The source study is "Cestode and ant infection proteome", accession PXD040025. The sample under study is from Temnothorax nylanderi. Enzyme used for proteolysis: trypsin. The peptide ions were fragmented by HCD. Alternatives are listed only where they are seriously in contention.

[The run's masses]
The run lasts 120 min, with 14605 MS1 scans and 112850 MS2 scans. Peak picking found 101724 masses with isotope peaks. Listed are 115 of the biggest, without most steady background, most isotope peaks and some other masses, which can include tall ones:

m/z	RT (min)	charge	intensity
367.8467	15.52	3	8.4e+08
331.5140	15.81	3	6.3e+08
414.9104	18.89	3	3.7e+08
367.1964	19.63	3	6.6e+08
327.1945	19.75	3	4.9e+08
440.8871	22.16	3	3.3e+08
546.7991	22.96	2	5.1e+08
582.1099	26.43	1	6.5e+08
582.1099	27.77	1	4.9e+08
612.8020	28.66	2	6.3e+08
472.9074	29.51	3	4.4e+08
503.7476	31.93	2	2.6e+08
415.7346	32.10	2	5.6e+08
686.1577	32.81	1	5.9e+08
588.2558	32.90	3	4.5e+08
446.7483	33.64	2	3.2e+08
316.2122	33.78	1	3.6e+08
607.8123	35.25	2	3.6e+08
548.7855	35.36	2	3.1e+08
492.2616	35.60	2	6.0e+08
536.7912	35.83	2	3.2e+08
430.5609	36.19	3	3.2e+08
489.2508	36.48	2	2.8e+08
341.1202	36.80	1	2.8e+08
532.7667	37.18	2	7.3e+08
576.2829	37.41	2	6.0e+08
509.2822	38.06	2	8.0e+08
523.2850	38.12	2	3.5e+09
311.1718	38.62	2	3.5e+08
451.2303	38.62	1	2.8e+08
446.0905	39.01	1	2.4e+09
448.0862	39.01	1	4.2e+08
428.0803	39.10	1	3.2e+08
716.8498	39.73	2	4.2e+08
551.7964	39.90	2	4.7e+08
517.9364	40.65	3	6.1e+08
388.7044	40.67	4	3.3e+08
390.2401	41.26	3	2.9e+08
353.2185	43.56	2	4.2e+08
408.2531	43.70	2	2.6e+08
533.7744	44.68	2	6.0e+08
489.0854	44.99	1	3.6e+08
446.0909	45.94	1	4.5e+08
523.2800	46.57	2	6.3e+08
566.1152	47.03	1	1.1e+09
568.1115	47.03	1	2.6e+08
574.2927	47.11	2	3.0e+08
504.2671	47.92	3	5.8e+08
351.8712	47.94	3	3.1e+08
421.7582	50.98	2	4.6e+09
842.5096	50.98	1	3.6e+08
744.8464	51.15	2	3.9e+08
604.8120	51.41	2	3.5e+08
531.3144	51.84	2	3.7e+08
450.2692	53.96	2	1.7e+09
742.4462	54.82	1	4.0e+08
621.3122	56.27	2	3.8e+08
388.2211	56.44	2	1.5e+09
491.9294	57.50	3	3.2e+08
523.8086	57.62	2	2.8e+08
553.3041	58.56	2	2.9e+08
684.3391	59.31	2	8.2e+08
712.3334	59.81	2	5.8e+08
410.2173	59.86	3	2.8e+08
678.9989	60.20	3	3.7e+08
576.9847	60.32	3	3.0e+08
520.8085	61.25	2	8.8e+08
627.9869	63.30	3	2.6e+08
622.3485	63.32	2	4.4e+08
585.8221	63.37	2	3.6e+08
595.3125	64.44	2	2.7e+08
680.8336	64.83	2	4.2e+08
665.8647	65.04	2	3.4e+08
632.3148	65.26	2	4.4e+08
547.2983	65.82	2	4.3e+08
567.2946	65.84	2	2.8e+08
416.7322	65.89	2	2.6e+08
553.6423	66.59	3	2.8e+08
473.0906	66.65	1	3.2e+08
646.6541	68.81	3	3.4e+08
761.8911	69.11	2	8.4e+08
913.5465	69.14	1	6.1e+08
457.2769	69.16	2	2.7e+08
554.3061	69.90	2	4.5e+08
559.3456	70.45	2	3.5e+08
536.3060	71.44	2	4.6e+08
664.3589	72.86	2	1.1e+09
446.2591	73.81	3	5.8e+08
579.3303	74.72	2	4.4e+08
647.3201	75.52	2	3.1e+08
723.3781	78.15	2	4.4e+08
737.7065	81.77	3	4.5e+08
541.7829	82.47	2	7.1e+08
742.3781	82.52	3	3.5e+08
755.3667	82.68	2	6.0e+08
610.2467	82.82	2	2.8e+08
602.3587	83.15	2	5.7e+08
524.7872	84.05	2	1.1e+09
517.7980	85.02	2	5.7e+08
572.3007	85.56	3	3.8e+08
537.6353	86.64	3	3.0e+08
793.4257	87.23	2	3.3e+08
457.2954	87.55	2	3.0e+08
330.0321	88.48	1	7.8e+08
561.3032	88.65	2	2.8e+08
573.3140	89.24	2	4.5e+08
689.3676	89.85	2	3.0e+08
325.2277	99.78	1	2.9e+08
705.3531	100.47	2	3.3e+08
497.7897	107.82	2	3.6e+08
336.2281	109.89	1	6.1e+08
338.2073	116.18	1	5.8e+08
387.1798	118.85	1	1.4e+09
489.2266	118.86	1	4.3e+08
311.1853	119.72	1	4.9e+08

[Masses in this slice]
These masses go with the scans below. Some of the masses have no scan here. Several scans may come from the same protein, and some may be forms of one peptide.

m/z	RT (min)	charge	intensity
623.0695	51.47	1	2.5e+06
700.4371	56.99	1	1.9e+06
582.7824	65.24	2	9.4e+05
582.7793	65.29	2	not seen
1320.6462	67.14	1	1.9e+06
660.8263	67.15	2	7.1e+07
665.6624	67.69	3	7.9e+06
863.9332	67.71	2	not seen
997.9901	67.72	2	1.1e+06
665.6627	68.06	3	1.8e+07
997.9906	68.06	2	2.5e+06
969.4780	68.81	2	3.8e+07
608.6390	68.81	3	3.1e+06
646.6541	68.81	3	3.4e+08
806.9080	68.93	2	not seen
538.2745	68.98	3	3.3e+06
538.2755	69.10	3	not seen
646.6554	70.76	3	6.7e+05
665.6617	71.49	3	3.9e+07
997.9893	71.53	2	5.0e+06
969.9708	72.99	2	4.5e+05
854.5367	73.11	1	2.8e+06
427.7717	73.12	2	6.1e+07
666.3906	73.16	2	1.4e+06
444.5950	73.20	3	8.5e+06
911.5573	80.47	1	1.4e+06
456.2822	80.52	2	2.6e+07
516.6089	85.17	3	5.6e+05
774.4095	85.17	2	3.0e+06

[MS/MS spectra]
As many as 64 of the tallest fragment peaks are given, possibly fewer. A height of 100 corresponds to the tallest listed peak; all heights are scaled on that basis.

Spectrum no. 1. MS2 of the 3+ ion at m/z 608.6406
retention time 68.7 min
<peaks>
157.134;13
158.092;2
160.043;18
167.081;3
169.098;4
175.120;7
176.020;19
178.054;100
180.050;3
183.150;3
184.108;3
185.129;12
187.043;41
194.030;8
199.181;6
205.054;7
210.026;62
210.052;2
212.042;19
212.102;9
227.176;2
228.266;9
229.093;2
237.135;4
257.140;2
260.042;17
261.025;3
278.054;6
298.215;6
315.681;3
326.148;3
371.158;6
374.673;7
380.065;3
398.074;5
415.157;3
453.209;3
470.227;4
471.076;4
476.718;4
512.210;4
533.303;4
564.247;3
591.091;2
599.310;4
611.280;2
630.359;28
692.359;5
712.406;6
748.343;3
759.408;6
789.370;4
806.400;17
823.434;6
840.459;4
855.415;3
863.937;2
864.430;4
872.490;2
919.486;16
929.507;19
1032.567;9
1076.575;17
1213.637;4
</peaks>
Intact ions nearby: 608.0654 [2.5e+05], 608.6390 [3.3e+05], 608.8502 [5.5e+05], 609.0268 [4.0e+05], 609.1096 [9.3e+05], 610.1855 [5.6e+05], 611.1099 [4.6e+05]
Peak assignments:
158.09: y1-NH3
175.12: y1
184.11: a2
212.10: b2
315.68: y6++
326.15: b3
374.67: b7++
415.16: NNAD internal
476.72: b9++
512.21: b5
533.30: y5
611.28: b6
630.36: y6
748.34: b7
759.41: y7
855.42: y16-NH3++
863.94: y16++
872.49: y8
929.51: y9
1076.58: y10
1213.64: y11
Sequence: PNNADVHFGLEPSASIR (confidence 0.99)
Source protein: Apolipophorins (DBV15_00558, A0A4S2KSG0, Temnothorax longispinosus)

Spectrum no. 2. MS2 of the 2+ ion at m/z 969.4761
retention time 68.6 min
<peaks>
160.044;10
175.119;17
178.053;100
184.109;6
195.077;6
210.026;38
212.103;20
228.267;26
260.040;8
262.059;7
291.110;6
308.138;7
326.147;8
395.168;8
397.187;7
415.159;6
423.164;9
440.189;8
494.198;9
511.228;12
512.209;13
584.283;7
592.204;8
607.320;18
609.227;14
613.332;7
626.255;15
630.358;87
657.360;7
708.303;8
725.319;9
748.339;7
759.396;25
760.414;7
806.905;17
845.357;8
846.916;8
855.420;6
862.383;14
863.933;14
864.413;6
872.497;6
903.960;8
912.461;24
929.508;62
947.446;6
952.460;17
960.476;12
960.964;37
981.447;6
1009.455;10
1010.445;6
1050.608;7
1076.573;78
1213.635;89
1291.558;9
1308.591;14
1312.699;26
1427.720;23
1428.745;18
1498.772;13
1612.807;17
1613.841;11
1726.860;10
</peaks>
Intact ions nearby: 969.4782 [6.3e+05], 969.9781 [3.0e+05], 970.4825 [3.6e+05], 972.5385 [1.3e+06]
Compared with scan 1, this peptide measures about 114.04 Da heavier. The two peak together, so the shorter may have broken off the longer in the ion source. The peaks in common include that scan's y1, y6, y7, y8, y9, y10, y11 and y16++. Shifted by that mass: scan 1's b2 to 326.15 (b3 here), b3 to 440.19 (b4 here), b5 to 626.26 (b6 here), b6 to 725.32 (b7 here), b7 to 862.38 (b8 here).
Peak assignments:
175.12: y1
184.11: a2
195.08: b2-NH3
212.10: b2
308.14: b3-H2O
326.15: b3
397.19: PNNA internal
415.16: NNAD internal
423.16: b4-NH3
440.19: b4
494.20: b5-NH3
511.23: b5
512.21: PNNAD internal
607.32: y11++
609.23: b6-NH3
613.33: y6-NH3
626.26: b6
630.36: y6
708.30: b7-NH3
725.32: b7
759.40: y7
806.91: y15++
845.36: b8-NH3
855.42: y16-NH3++
862.38: b8
863.93: y16++
872.50: y8
903.96: y17-NH3++
912.46: y17++
929.51: y9
960.48: precursor-H2O++
960.96: precursor-NH3++
1009.46: b9
1076.57: y10
1213.64: y11
1291.56: b12-NH3
1308.59: b12
1312.70: y12
1427.72: y13
1498.77: y14
1612.81: y15
1726.86: y16
Sequence: NPNNADVHFGLEPSASIR (confidence 0.99)
Source protein: Apolipophorins (DBV15_00558, A0A4S2KSG0, Temnothorax longispinosus)

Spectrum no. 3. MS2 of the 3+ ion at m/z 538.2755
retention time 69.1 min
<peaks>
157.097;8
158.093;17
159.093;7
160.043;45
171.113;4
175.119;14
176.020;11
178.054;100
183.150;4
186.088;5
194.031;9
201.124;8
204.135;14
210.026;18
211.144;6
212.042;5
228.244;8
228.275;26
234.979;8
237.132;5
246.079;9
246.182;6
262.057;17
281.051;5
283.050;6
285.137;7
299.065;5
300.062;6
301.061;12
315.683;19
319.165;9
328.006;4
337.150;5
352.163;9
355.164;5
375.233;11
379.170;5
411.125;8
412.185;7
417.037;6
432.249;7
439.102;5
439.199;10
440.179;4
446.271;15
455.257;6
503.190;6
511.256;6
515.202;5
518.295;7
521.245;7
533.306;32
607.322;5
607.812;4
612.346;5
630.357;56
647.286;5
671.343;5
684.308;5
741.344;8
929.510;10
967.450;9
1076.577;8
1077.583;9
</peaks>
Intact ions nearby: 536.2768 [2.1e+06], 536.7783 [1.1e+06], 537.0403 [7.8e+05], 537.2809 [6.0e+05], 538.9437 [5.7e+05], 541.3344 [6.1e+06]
Compared with scan 1, the neutral mass is about 211.10 Da lighter. Recurring here: that scan's y1, y5, y6, y6++, y9 and y10.
Peak assignments:
158.09: a2
175.12: y1
186.09: b2
315.68: y6++
352.16: DVH internal
375.23: y3
446.27: y4
533.31: y5
607.32: y11++
612.35: y6-H2O
630.36: y6
684.31: b6
929.51: y9
1076.58: y10
1077.58: y10 13C
Sequence: NADVHFGLEPSASIR (confidence 0.99)
Source protein: Apolipophorins (DBV15_00558, A0A4S2KSG0, Temnothorax longispinosus)

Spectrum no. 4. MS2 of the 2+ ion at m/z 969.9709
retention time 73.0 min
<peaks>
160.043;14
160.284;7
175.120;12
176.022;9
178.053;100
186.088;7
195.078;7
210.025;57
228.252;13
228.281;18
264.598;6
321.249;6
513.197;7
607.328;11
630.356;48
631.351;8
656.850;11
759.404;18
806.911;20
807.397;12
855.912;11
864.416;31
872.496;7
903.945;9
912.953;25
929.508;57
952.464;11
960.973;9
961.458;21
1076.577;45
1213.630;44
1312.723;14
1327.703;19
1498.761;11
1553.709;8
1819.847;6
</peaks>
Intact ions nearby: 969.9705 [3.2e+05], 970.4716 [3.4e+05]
Against scan 2, this peptide measures about 0.99 Da heavier. Shared peaks include that scan's y8, y9, y10, y11, y11++, y12, y14 and y15++. Moved by the same mass, divided by the ion's charge: that scan's y16++ to 864.42, y17++ to 912.95.
Peak assignments:
175.12: y1
186.09: NA internal
195.08: b2-NH3
513.20: PN(deam)NAD internal
607.33: y11++
630.36: y6
656.85: y12++
759.40: y7
806.91: y15++
855.91: y16-NH3++
864.42: y16++
872.50: y8
903.95: y17-H2O++
912.95: y17++
929.51: y9
960.97: precursor-H2O++
961.46: precursor-NH3++
1076.58: y10
1213.63: y11
1312.72: y12
1498.76: y14
Sequence: NPN(deam)NADVHFGLEPSASIR (confidence 0.75); NPNN(deam)ADVHFGLEPSASIR (confidence 0.10)
Source protein: Apolipophorins (DBV15_00558, A0A4S2KSG0, Temnothorax longispinosus)

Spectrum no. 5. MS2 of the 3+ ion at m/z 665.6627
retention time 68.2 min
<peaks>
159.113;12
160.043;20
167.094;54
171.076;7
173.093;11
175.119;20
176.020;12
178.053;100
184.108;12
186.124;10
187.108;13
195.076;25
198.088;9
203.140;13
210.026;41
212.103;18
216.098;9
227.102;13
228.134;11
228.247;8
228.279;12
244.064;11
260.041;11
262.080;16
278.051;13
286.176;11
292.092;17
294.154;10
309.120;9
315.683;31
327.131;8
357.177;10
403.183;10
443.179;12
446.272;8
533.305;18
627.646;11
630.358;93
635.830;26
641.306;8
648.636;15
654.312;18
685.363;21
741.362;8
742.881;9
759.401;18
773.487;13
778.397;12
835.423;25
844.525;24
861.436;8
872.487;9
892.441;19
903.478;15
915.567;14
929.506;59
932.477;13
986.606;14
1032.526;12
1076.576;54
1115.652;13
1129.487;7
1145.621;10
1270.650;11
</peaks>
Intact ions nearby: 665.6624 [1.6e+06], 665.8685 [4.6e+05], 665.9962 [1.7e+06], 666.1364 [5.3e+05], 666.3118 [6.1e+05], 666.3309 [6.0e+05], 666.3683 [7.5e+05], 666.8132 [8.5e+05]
Compared with scan 2, this peptide measures about 57.03 Da heavier. Shared peaks include that scan's b2, y1, y6, y7, y8, y9 and y10. Moved by the same mass, divided by the ion's charge: that scan's y11 to 1270.65, y11++ to 635.83, y15++ to 835.42, y16++ to 892.44.
Peak assignments:
175.12: y1
184.11: a2
195.08: b2-NH3
212.10: b2
227.10: EP internal
294.15: VH(cam) internal
309.12: b3-NH3
315.68: y6++
446.27: y4
533.31: y5
627.65: y17+++
630.36: y6
635.83: y11++
685.36: y12++
742.88: y13++
759.40: y7
778.40: y14++
835.42: y15++
872.49: y8
892.44: y16++
929.51: y9
1076.58: y10
1270.65: y11
Sequence: NPNNADVH(cam)FGLEPSASIR (confidence 0.90)
Source protein: Apolipophorins (DBV15_00558, A0A4S2KSG0, Temnothorax longispinosus)

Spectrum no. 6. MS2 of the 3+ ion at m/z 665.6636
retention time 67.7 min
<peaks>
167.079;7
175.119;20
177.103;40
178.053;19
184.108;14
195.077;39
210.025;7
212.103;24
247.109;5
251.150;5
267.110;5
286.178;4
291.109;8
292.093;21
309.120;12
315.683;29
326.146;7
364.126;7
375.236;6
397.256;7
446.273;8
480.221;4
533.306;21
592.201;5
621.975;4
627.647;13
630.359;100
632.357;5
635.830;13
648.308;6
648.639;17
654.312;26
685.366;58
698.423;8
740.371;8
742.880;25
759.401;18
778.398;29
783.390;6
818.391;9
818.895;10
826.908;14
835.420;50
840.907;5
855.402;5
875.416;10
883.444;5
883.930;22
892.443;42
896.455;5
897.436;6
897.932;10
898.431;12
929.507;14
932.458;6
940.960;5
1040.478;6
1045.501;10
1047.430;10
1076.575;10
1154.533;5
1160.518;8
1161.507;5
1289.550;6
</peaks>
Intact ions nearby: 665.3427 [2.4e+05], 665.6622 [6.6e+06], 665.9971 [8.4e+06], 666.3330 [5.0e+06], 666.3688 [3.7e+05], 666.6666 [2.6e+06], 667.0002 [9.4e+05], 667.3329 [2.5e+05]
The same precursor as scan 5. Shared peaks include that scan's y10, y11++, y12++, y13++, y14++, y15++, y16++ and y17+++.
Peak assignments:
175.12: y1
184.11: a2
195.08: b2-NH3
212.10: b2
309.12: b3-NH3
315.68: y6++
326.15: b3
375.24: y3
446.27: y4
480.22: ADVH(cam) internal
533.31: y5
627.65: y17+++
630.36: y6
635.83: y11++
685.37: y12++
742.88: y13++
759.40: y7
778.40: y14++
826.91: y15-NH3++
835.42: y15++
883.44: y16-H2O++
883.93: y16-NH3++
892.44: y16++
929.51: y9
932.46: y17-NH3++
940.96: y17++
1076.58: y10
Sequence: NPNNADVH(cam)FGLEPSASIR (confidence 0.90)
Source protein: Apolipophorins (DBV15_00558, A0A4S2KSG0, Temnothorax longispinosus)

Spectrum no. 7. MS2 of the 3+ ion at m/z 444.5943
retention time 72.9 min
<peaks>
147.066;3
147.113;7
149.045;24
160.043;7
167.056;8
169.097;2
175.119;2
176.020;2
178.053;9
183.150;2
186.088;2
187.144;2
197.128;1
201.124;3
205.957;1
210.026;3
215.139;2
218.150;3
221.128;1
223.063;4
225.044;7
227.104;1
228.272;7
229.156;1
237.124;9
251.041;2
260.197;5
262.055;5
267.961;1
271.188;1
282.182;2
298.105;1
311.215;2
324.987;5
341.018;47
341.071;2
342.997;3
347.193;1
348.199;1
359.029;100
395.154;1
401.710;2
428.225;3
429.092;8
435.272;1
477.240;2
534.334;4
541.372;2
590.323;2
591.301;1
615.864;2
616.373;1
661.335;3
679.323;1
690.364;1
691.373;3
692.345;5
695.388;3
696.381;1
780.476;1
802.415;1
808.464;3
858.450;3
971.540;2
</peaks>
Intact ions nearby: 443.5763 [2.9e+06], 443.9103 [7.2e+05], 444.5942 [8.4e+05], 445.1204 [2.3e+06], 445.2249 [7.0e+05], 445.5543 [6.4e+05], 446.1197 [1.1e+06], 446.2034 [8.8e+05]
Peak assignments:
147.11: y1
187.14: y3++
237.12: a2
260.20: y2
271.19: y5++
534.33: y10++
541.37: y5
615.86: y11++
692.35: b6
Sequence: TYGRVDVPAIIK (confidence 0.90)
Source protein: Apolipophorins (DBV15_00558, A0A4S2KSG0, Temnothorax longispinosus)

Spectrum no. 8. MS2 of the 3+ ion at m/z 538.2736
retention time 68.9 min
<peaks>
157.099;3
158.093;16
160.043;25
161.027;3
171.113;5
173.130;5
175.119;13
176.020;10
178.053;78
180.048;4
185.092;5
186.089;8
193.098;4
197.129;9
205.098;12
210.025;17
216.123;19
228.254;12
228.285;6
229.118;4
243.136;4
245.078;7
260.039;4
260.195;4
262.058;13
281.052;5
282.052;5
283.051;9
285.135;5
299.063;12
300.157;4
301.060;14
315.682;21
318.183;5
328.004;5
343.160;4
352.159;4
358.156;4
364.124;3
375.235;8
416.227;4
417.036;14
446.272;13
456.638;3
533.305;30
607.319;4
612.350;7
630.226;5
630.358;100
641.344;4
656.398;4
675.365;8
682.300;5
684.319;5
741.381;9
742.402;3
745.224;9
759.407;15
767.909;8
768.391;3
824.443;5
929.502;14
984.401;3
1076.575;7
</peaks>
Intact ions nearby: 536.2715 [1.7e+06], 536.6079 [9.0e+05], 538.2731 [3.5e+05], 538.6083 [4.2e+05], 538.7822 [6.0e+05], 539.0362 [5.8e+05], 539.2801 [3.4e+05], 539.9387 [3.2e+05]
Same precursor as scan 3 and at about the same time. Recurring here: scan 3's y3, y4, y5, y6, y6++, y9, y10 and y11++.
Peak assignments:
158.09: a2
175.12: y1
186.09: b2
300.16: GLE internal
315.68: y6++
318.18: FGL internal
343.16: PSAS internal
352.16: DVH internal
375.24: y3
446.27: y4
533.31: y5
607.32: y11++
612.35: y6-H2O
630.36: y6
684.32: b6
741.38: y7-H2O
759.41: y7
929.50: y9
1076.58: y10
Sequence: NADVHFGLEPSASIR (confidence 0.99)
Source protein: Apolipophorins (DBV15_00558, A0A4S2KSG0, Temnothorax longispinosus)

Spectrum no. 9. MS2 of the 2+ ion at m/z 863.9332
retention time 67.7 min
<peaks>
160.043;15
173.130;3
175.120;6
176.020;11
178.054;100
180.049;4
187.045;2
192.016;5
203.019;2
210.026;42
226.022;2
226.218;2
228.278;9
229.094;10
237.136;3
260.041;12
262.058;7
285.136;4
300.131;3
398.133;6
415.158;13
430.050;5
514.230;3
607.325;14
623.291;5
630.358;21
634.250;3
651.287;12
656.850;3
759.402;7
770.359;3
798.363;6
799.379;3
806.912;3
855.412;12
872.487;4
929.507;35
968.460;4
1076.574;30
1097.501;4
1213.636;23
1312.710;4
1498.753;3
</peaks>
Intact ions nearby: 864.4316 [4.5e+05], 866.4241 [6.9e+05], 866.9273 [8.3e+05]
Compared with scan 1, the neutral mass is about 97.05 Da lighter. Recurring here: that scan's y1, y6, y7, y8, y9, y10 and y11. Shifted by that mass: scan 1's b3 to 229.09 (b2 here), b5 to 415.16 (b4 here), b6 to 514.23 (b5 here), b7 to 651.29 (b6 here).
Peak assignments:
175.12: y1
229.09: b2
237.14: VH internal
285.14: HF internal
300.13: b3
398.13: b4-NH3
415.16: b4
514.23: b5
607.33: y11++
623.29: a6
630.36: y6
651.29: b6
656.85: y12++
759.40: y7
770.36: a7
798.36: b7
806.91: y15++
855.41: precursor-NH3++
872.49: y8
929.51: y9
968.46: b9
1076.57: y10
1097.50: b10
1213.64: y11
1312.71: y12
Sequence: NNADVHFGLEPSASIR (confidence 0.99)
Source protein: Apolipophorins (DBV15_00558, A0A4S2KSG0, Temnothorax longispinosus)

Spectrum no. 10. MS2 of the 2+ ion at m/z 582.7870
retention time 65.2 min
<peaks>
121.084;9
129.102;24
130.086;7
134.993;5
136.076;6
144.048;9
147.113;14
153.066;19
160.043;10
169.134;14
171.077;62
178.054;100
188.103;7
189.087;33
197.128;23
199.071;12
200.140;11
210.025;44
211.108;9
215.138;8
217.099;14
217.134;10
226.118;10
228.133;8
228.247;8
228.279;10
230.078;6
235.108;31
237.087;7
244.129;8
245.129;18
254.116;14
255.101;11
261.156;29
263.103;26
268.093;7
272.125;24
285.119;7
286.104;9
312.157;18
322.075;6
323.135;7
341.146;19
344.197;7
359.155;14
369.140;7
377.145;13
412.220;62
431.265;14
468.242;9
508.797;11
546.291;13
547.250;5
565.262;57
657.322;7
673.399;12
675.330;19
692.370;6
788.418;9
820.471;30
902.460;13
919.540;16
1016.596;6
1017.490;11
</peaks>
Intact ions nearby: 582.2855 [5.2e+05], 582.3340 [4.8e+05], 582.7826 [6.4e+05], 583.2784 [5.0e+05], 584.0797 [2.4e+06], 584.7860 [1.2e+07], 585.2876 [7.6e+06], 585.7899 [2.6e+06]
Peak assignments:
129.10: y1-H2O
130.09: y1-NH3
147.11: y1
235.11: a2
244.13: y2-NH3
261.16: y2
263.10: b2
377.15: b3
431.27: y4
546.29: y5
657.32: y6-H2O
675.33: y6
788.42: y7
902.46: y8
1017.49: y9
Sequence: FDNLEDGINK (confidence 0.90)
Source protein: Apolipophorins (DBV15_00558, A0A4S2KSG0, Temnothorax longispinosus)

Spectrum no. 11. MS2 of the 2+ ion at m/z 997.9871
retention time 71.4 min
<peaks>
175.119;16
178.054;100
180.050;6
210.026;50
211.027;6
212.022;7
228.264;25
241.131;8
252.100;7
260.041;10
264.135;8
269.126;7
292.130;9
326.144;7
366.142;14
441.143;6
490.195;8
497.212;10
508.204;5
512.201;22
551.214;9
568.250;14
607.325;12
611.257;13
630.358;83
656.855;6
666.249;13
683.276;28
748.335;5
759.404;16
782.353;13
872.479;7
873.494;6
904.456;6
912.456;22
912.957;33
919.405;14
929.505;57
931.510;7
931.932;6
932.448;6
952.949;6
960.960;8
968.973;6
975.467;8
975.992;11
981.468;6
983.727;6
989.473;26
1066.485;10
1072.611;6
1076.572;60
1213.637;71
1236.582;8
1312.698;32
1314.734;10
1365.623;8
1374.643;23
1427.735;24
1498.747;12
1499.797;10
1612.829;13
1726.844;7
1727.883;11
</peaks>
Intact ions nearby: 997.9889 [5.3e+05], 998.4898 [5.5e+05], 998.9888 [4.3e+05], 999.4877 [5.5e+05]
Peak assignments:
175.12: y1
241.13: a2
252.10: b2-NH3
269.13: b2
326.14: PNN internal
366.14: b3-NH3
497.21: b4
568.25: b5
607.33: y11++
630.36: y6
656.86: y12++
666.25: b6-NH3
683.28: b6
759.40: y7
782.35: b7
872.48: y8
912.46: y17++
912.96: y17++ 13C
919.41: b8
929.51: y9
989.47: precursor-NH3++
1066.49: b9
1076.57: y10
1213.64: y11
1236.58: b11
1312.70: y12
1365.62: b12
1427.74: y13
1612.83: y15
1726.84: y16
Sequence: (cam)-NPNNADVHFGLEPSASIR (confidence 0.45)
Source protein: Apolipophorins (DBV15_00558, A0A4S2KSG0, Temnothorax longispinosus), if the peptide is right

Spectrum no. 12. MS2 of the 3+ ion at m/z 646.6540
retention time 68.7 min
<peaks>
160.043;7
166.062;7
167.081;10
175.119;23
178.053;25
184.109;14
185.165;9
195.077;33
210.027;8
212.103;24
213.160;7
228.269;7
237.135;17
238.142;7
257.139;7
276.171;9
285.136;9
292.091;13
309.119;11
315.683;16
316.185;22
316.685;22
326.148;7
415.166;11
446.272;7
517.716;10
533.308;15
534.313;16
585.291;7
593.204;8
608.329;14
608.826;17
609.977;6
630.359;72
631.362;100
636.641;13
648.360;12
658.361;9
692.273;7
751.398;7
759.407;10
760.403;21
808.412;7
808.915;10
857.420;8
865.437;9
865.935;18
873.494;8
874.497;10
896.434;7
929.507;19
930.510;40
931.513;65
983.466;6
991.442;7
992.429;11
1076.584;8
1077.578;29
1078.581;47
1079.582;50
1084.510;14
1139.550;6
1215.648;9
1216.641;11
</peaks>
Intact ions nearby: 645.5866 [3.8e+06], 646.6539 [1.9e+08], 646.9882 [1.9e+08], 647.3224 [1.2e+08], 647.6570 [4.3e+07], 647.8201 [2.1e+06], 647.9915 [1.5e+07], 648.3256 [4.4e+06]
Same neutral mass as scan 2, in a different charge state and at about the same time. The peaks in common include scan 2's b2, b3, y1, y6, y7, y9 and y10.
Peak assignments:
175.12: y1
184.11: a2
195.08: b2-NH3
212.10: b2
309.12: b3-NH3
315.68: y6++
326.15: b3
446.27: y4
533.31: y5
630.36: y6
759.41: y7
929.51: y9
991.44: b9-H2O
992.43: b9-NH3
1076.58: y10
Sequence: NPNNADVHFGLEPSASIR (confidence 0.99)
Source protein: Apolipophorins (DBV15_00558, A0A4S2KSG0, Temnothorax longispinosus)

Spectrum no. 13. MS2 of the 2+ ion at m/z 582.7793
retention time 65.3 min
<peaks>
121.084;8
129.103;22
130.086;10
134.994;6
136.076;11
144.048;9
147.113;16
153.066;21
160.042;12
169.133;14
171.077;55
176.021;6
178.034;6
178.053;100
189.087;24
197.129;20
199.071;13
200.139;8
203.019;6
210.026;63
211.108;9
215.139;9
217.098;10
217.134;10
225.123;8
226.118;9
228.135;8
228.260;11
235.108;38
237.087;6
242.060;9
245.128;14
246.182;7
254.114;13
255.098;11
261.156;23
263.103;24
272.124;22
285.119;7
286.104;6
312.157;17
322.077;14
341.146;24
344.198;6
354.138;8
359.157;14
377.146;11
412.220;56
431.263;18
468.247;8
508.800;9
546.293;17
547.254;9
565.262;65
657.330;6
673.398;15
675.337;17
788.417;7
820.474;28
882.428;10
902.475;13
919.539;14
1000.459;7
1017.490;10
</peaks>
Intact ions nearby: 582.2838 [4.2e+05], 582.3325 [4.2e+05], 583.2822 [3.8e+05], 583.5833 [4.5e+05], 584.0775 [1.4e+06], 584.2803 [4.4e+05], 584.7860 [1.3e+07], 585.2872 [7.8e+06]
The same precursor as scan 10 and at about the same time. The peaks in common include that scan's b3, y1, y2, y4, y5, y6, y7 and y9.
Peak assignments:
129.10: y1-H2O
130.09: y1-NH3
147.11: y1
235.11: a2
261.16: y2
263.10: b2
377.15: b3
431.26: y4
546.29: y5
657.33: y6-H2O
675.34: y6
788.42: y7
1000.46: y9-NH3
1017.49: y9
Sequence: FDNLEDGINK (confidence 0.99)
Source protein: Apolipophorins (DBV15_00558, A0A4S2KSG0, Temnothorax longispinosus)

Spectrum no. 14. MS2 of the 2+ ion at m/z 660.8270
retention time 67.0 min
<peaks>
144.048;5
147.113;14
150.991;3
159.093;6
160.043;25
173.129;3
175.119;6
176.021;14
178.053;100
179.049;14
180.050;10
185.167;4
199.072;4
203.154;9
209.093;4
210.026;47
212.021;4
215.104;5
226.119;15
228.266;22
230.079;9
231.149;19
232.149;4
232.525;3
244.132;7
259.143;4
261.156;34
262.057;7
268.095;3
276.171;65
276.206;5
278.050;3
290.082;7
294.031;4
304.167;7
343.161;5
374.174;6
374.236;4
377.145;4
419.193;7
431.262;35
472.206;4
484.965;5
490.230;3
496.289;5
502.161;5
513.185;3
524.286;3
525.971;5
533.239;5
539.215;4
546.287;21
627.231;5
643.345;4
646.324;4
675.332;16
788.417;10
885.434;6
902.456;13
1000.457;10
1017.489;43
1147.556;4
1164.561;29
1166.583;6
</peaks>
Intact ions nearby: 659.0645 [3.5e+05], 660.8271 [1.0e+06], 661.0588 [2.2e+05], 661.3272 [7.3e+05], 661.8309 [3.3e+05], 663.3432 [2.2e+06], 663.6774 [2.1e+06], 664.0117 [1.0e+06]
Against scan 10, the neutral mass is about 156.08 Da heavier. Shared peaks include that scan's y1, y2, y4, y5, y6, y7, y8 and y9. Moved by the same mass: that scan's b2 to 419.19 (b3 here).
Peak assignments:
147.11: y1
230.08: DN internal
244.13: y2-NH3
261.16: y2
276.17: a2
304.17: b2
343.16: DNL internal
377.15: FDN internal
419.19: b3
431.26: y4
472.21: DNLE internal
490.23: FDNL internal
533.24: b4
546.29: y5
646.32: b5
675.33: y6
788.42: y7
885.43: y8-NH3
902.46: y8
1000.46: y9-NH3
1017.49: y9
1164.56: y10
Sequence: (cam)-VFDNLEDGINK (confidence 0.85)
Source protein: Apolipophorins (DBV15_00558, A0A4S2KSG0, Temnothorax longispinosus)

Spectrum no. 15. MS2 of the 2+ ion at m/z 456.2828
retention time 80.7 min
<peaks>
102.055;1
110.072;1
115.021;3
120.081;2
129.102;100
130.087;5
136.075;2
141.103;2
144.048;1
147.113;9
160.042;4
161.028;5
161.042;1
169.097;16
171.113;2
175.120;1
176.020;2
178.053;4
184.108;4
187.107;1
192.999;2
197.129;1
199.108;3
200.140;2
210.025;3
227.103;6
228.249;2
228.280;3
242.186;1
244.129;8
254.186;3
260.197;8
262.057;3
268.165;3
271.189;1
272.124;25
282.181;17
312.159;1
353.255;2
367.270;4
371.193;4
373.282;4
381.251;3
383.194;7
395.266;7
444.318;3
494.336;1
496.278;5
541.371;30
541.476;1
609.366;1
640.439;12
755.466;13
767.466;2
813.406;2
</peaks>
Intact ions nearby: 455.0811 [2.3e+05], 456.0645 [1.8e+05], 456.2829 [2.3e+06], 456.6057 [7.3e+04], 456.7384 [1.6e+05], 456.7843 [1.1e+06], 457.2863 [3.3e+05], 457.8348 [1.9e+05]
Compared with scan 7, this peptide measures about 420.21 Da lighter. The peaks in common include that scan's y1, y2, y5 and y5++.
Peak assignments:
129.10: a1
130.09: y1-NH3
141.10: PA-CO internal
147.11: y1
169.10: PA internal
197.13: VP internal
242.19: y2-H2O
244.13: a2
260.20: y2
268.17: VPA internal
271.19: y5++
272.12: b2
282.18: PAI internal
371.19: b3
373.28: y3
381.25: VPAI internal
383.19: DVPA internal
395.27: PAII internal
444.32: y4
541.37: y5
640.44: y6
755.47: y7
Sequence: (cam)-VDVPAIIK (confidence 0.85)
Source protein: Apolipophorins (DBV15_00558, A0A4S2KSG0, Temnothorax longispinosus)

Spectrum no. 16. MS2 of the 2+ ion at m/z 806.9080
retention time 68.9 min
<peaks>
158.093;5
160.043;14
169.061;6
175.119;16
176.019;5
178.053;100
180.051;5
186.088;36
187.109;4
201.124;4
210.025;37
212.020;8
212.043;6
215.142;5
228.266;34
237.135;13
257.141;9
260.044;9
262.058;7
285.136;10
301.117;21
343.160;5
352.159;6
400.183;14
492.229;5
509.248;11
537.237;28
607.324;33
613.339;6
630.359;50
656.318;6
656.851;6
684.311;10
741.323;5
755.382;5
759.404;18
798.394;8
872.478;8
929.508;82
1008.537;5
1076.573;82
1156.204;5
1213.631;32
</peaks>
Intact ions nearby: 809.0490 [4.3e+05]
Same neutral mass as scan 8, at another charge and at about the same time. Recurring here: that scan's b2, b6, y1, y6, y7, y9, y10 and y11++.
Peak assignments:
158.09: a2
169.06: b2-NH3
175.12: y1
186.09: b2
201.12: SI internal
237.14: VH internal
257.14: HF-CO internal
285.14: HF internal
301.12: b3
343.16: PSAS internal
352.16: DVH internal
400.18: b4
492.23: b9++
509.25: a5
537.24: b5
607.32: y11++
613.34: y6-NH3
630.36: y6
656.32: a6
656.85: y12++
684.31: b6
741.32: b7
759.40: y7
798.39: precursor-NH3++
872.48: y8
929.51: y9
1076.57: y10
1213.63: y11
Sequence: NADVHFGLEPSASIR (confidence 0.99)
Source protein: Apolipophorins (DBV15_00558, A0A4S2KSG0, Temnothorax longispinosus)

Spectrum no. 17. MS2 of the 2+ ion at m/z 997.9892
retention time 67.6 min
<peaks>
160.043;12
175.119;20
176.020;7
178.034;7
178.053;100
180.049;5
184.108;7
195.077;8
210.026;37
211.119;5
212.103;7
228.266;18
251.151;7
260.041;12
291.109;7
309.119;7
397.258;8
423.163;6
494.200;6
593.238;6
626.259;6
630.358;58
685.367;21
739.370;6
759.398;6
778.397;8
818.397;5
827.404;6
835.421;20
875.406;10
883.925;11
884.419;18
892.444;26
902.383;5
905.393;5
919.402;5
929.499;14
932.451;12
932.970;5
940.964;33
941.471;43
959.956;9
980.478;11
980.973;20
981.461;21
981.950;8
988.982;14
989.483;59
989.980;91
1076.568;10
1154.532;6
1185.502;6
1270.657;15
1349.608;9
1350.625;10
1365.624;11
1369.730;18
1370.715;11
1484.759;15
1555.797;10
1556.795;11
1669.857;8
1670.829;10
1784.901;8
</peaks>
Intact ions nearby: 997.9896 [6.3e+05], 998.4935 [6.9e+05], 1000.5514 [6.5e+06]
The same neutral mass as scan 5, at another charge. The peaks in common include scan 5's y7, y9, y10, y11, y12++, y14++, y15++ and y16++.
Peak assignments:
175.12: y1
184.11: a2
195.08: b2-NH3
212.10: b2
309.12: b3-NH3
423.16: b4-NH3
494.20: b5-NH3
626.26: b6
630.36: y6
685.37: y12++
759.40: y7
778.40: y14++
835.42: y15++
883.93: y16-NH3++
884.42: y16-NH3++ 13C
892.44: y16++
902.38: b8-NH3
919.40: b8
929.50: y9
932.45: y17-NH3++
940.96: y17++
941.47: y17++ 13C
988.98: precursor-H2O++
989.48: precursor-NH3++
989.98: precursor-NH3++ 13C
1076.57: y10
1270.66: y11
1365.62: b12
1369.73: y12
1484.76: y13
1555.80: y14
1556.80: y14 13C
1669.86: y15
Sequence: NPNNADVH(cam)FGLEPSASIR (confidence 0.90)
Source protein: Apolipophorins (DBV15_00558, A0A4S2KSG0, Temnothorax longispinosus)

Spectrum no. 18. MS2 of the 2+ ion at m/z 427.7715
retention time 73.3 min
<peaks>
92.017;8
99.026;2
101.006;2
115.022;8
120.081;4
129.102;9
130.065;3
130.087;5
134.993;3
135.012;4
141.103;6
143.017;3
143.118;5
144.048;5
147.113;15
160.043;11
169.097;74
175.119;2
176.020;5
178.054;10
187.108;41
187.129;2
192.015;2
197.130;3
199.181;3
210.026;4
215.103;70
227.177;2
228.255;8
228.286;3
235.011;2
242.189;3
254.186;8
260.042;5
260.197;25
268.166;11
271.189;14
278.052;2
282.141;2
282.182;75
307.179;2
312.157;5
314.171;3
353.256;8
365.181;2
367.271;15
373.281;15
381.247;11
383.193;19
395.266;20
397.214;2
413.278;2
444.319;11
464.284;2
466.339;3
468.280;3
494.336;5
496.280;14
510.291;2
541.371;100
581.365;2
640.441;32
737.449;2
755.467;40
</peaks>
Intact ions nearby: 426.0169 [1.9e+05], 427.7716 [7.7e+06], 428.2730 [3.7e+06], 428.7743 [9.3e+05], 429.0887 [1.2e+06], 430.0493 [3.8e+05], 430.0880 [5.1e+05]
Against scan 15, this peptide measures about 57.02 Da lighter. The peaks in common include that scan's y1, y2, y3, y4, y5, y5++, y6 and y7. Shifted by that mass: scan 15's b2 to 215.10, b3 to 314.17.
Peak assignments:
129.10: y1-H2O
130.09: y1-NH3
141.10: PA-CO internal
147.11: y1
169.10: PA internal
187.11: a2
197.13: VP internal
199.18: II-CO internal
215.10: b2
227.18: II internal
242.19: y2-H2O
260.20: y2
268.17: VPA internal
271.19: y5++
282.18: PAI internal
312.16: DVP internal
314.17: b3
373.28: y3
381.25: VPAI internal
383.19: DVPA internal
395.27: PAII internal
444.32: y4
541.37: y5
640.44: y6
737.45: y7-H2O
755.47: y7
Sequence: VDVPAIIK (confidence 0.99)
Source protein: Apolipophorins (DBV15_00558, A0A4S2KSG0, Temnothorax longispinosus)

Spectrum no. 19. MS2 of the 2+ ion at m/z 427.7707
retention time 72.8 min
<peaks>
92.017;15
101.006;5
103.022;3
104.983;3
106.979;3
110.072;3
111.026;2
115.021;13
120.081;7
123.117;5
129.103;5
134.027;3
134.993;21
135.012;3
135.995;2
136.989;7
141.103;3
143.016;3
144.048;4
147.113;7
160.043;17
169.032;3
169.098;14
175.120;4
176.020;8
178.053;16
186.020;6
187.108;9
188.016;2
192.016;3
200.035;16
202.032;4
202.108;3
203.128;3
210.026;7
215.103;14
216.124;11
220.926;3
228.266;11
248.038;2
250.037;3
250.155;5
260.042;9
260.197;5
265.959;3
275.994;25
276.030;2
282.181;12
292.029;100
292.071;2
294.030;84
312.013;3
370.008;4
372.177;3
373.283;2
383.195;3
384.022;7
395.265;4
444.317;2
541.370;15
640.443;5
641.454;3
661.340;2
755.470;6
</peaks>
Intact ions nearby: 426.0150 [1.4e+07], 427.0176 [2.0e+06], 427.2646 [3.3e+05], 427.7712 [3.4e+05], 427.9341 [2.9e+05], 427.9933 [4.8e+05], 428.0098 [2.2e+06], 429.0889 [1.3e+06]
Same precursor as scan 18. Recurring here: that scan's b2, y1, y2, y3, y4, y5, y6 and y7.
Peak assignments:
129.10: y1-H2O
147.11: y1
187.11: a2
215.10: b2
260.20: y2
373.28: y3
444.32: y4
541.37: y5
640.44: y6
755.47: y7
Sequence: VDVPAIIK (confidence 0.90)
Source protein: Apolipophorins (DBV15_00558, A0A4S2KSG0, Temnothorax longispinosus)

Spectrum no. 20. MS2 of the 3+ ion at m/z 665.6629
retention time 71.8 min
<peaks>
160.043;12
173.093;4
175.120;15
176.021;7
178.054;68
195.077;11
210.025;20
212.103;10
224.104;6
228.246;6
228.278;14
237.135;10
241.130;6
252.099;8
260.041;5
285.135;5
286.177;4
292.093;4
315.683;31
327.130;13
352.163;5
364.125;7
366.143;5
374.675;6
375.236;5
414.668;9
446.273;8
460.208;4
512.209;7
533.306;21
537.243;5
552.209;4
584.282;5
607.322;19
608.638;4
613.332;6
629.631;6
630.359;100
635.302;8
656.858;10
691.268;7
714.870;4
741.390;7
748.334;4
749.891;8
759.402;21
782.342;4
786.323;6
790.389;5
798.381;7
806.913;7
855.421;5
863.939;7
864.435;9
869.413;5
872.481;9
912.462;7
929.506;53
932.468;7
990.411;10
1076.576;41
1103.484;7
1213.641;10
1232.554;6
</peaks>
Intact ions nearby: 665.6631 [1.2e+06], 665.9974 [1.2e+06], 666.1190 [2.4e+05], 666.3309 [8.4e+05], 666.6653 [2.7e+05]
The same precursor as scan 5, but 4 min later. A modification may sit on another residue here, which would move the fragments between the two sites. Shared peaks include that scan's y4, y5, y6, y6++, y7, y8, y9 and y10.
Peak assignments:
175.12: y1
212.10: PN internal
237.14: VH internal
241.13: a2
252.10: b2-NH3
285.14: HF internal
315.68: y6++
352.16: DVH internal
366.14: b3-NH3
375.24: y3
446.27: y4
460.21: b8++
512.21: PNNAD internal
533.31: y5
607.32: y11++
608.64: y17+++
613.33: y6-NH3
630.36: y6
656.86: y12++
741.39: y7-H2O
749.89: y14++
759.40: y7
782.34: b7
806.91: y15++
855.42: y16-NH3++
863.94: y16++
864.44: y16++ 13C
872.48: y8
912.46: y17++
929.51: y9
1076.58: y10
1213.64: y11
Sequence: (cam)-NPNNADVHFGLEPSASIR (confidence 0.70)
Source protein: Apolipophorins (DBV15_00558, A0A4S2KSG0, Temnothorax longispinosus), if the peptide is right

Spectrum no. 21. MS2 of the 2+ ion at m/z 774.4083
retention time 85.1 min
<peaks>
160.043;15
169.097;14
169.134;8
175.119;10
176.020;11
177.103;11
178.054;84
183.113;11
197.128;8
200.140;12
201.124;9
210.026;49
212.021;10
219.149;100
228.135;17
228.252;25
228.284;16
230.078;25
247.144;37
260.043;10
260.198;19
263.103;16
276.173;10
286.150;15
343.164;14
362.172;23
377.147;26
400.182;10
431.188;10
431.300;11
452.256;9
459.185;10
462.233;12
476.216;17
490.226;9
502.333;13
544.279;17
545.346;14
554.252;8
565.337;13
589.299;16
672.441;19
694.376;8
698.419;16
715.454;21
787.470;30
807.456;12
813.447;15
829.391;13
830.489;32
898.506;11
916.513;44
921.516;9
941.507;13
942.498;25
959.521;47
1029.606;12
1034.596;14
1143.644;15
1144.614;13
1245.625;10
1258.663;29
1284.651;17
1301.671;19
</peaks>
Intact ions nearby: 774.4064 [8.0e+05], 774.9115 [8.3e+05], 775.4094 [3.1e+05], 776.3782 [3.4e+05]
Peak assignments:
219.15: a2
247.14: b2
260.20: y2
343.16: DNL internal
362.17: b3
377.15: FDN internal
400.18: DGIN internal
431.30: y3
459.19: b4-NH3
476.22: b4
545.35: y4
589.30: b5
698.42: y6-NH3
715.45: y6
813.45: y7-NH3
830.49: y7
941.51: y8-H2O
942.50: y8-NH3
959.52: y8
1284.65: y11-NH3
1301.67: y11
Sequence: VFDNLEDGINK(carb)IK (confidence 0.85)
Source protein: Apolipophorins (DBV15_00558, A0A4S2KSG0, Temnothorax longispinosus)

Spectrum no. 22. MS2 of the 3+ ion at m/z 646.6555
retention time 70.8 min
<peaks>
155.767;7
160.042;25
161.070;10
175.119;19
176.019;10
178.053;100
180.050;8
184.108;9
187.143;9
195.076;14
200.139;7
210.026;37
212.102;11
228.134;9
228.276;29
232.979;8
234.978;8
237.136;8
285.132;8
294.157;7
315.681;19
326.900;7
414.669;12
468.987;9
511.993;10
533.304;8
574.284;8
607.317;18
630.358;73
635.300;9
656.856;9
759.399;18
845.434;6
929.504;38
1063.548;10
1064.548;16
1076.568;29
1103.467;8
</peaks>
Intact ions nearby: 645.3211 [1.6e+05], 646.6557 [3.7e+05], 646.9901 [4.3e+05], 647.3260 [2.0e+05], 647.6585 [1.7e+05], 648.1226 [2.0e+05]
Same precursor as scan 12, but 2 min later. Shared peaks include scan 12's b2, y1, y5, y6, y6++, y7, y9 and y10.
Peak assignments:
175.12: y1
184.11: a2
195.08: b2-NH3
212.10: b2
237.14: VH internal
285.13: HF internal
315.68: y6++
533.30: y5
607.32: y11++
630.36: y6
656.86: y12++
759.40: y7
929.50: y9
1076.57: y10
Sequence: NPNNADVHFGLEPSASIR (confidence 0.99)
Source protein: Apolipophorins (DBV15_00558, A0A4S2KSG0, Temnothorax longispinosus)

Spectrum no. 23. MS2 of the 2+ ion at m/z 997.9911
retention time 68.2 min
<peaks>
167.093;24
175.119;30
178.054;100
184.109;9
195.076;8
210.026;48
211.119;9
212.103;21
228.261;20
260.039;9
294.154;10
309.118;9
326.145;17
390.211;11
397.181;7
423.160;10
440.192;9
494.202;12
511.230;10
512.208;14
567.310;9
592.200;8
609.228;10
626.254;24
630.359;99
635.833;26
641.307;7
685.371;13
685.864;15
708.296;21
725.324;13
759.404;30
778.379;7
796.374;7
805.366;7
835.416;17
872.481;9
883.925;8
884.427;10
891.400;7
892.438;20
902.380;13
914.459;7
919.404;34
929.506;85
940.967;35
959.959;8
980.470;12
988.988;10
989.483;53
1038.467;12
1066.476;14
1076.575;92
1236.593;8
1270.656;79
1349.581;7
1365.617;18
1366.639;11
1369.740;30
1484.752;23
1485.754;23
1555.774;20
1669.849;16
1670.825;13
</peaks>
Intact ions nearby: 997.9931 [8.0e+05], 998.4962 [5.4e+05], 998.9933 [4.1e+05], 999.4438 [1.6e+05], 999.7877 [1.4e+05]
Same neutral mass as scan 6, at another charge and at about the same time. Recurring here: scan 6's y7, y9, y10, y11++, y12++, y15++, y16++ and y17++.
Peak assignments:
175.12: y1
184.11: a2
195.08: b2-NH3
212.10: b2
294.15: VH(cam) internal
309.12: b3-NH3
326.15: b3
397.18: PNNA internal
423.16: b4-NH3
440.19: b4
494.20: b5-NH3
511.23: b5
512.21: PNNAD internal
609.23: b6-NH3
626.25: b6
630.36: y6
635.83: y11++
685.37: y12++
708.30: b7-NH3
725.32: b7
759.40: y7
835.42: y15++
872.48: y8
883.93: y16-NH3++
884.43: y16-NH3++ 13C
892.44: y16++
902.38: b8-NH3
919.40: b8
929.51: y9
940.97: y17++
988.99: precursor-H2O++
989.48: precursor-NH3++
1066.48: b9
1076.58: y10
1236.59: b11
1270.66: y11
1365.62: b12
1369.74: y12
1484.75: y13
1485.75: y13 13C
1555.77: y14
1669.85: y15
Sequence: NPNNADVH(cam)FGLEPSASIR (confidence 0.90)
Source protein: Apolipophorins (DBV15_00558, A0A4S2KSG0, Temnothorax longispinosus)

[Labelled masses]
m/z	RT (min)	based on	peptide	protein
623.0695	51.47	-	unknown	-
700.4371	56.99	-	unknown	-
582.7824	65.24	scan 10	FDNLEDGINK	Apolipophorins (A0A4S2KSG0)
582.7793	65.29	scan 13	FDNLEDGINK	Apolipophorins (A0A4S2KSG0)
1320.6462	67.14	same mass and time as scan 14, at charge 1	(cam)-VFDNLEDGINK	Apolipophorins (A0A4S2KSG0)
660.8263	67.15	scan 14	(cam)-VFDNLEDGINK	Apolipophorins (A0A4S2KSG0)
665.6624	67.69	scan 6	NPNNADVH(cam)FGLEPSASIR	Apolipophorins (A0A4S2KSG0)
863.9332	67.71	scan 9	NNADVHFGLEPSASIR	Apolipophorins (A0A4S2KSG0)
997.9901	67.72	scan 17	NPNNADVH(cam)FGLEPSASIR	Apolipophorins (A0A4S2KSG0)
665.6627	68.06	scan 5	NPNNADVH(cam)FGLEPSASIR	Apolipophorins (A0A4S2KSG0)
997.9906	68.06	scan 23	NPNNADVH(cam)FGLEPSASIR	Apolipophorins (A0A4S2KSG0)
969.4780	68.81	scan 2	NPNNADVHFGLEPSASIR	Apolipophorins (A0A4S2KSG0)
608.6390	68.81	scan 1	PNNADVHFGLEPSASIR	Apolipophorins (A0A4S2KSG0)
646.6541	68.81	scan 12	NPNNADVHFGLEPSASIR	Apolipophorins (A0A4S2KSG0)
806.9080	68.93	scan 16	NADVHFGLEPSASIR	Apolipophorins (A0A4S2KSG0)
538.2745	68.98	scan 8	NADVHFGLEPSASIR	Apolipophorins (A0A4S2KSG0)
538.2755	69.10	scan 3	NADVHFGLEPSASIR	Apolipophorins (A0A4S2KSG0)
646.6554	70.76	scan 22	NPNNADVHFGLEPSASIR	Apolipophorins (A0A4S2KSG0)
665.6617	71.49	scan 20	(cam)-NPNNADVHFGLEPSASIR (uncertain)	Apolipophorins (A0A4S2KSG0), if the peptide is right
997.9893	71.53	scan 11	(cam)-NPNNADVHFGLEPSASIR (only a guess)	Apolipophorins (A0A4S2KSG0), if the peptide is right
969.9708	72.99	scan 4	NPN(deam)NADVHFGLEPSASIR (uncertain)	Apolipophorins (A0A4S2KSG0)
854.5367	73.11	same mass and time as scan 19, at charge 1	VDVPAIIK	Apolipophorins (A0A4S2KSG0)
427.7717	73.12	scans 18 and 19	VDVPAIIK	Apolipophorins (A0A4S2KSG0)
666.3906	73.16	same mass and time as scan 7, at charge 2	TYGRVDVPAIIK	Apolipophorins (A0A4S2KSG0)
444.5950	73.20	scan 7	TYGRVDVPAIIK	Apolipophorins (A0A4S2KSG0)
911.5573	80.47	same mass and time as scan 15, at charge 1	(cam)-VDVPAIIK	Apolipophorins (A0A4S2KSG0)
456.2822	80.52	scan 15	(cam)-VDVPAIIK	Apolipophorins (A0A4S2KSG0)
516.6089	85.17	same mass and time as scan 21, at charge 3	VFDNLEDGINK(carb)IK	Apolipophorins (A0A4S2KSG0)
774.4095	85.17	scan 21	VFDNLEDGINK(carb)IK	Apolipophorins (A0A4S2KSG0)

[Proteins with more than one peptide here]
- Scans 1, 2, 3, 4, 5, 6, 7, 8, 9, 10, 12, 13, 14, 15, 16, 17, 18, 19, 21, 22 and 23: 9 peptides of Apolipophorins (DBV15_00558, A0A4S2KSG0, Temnothorax longispinosus). These scans cover residues 827-839 and 880-909 of its 3437 residues. Scans 11 and 20 may belong here too.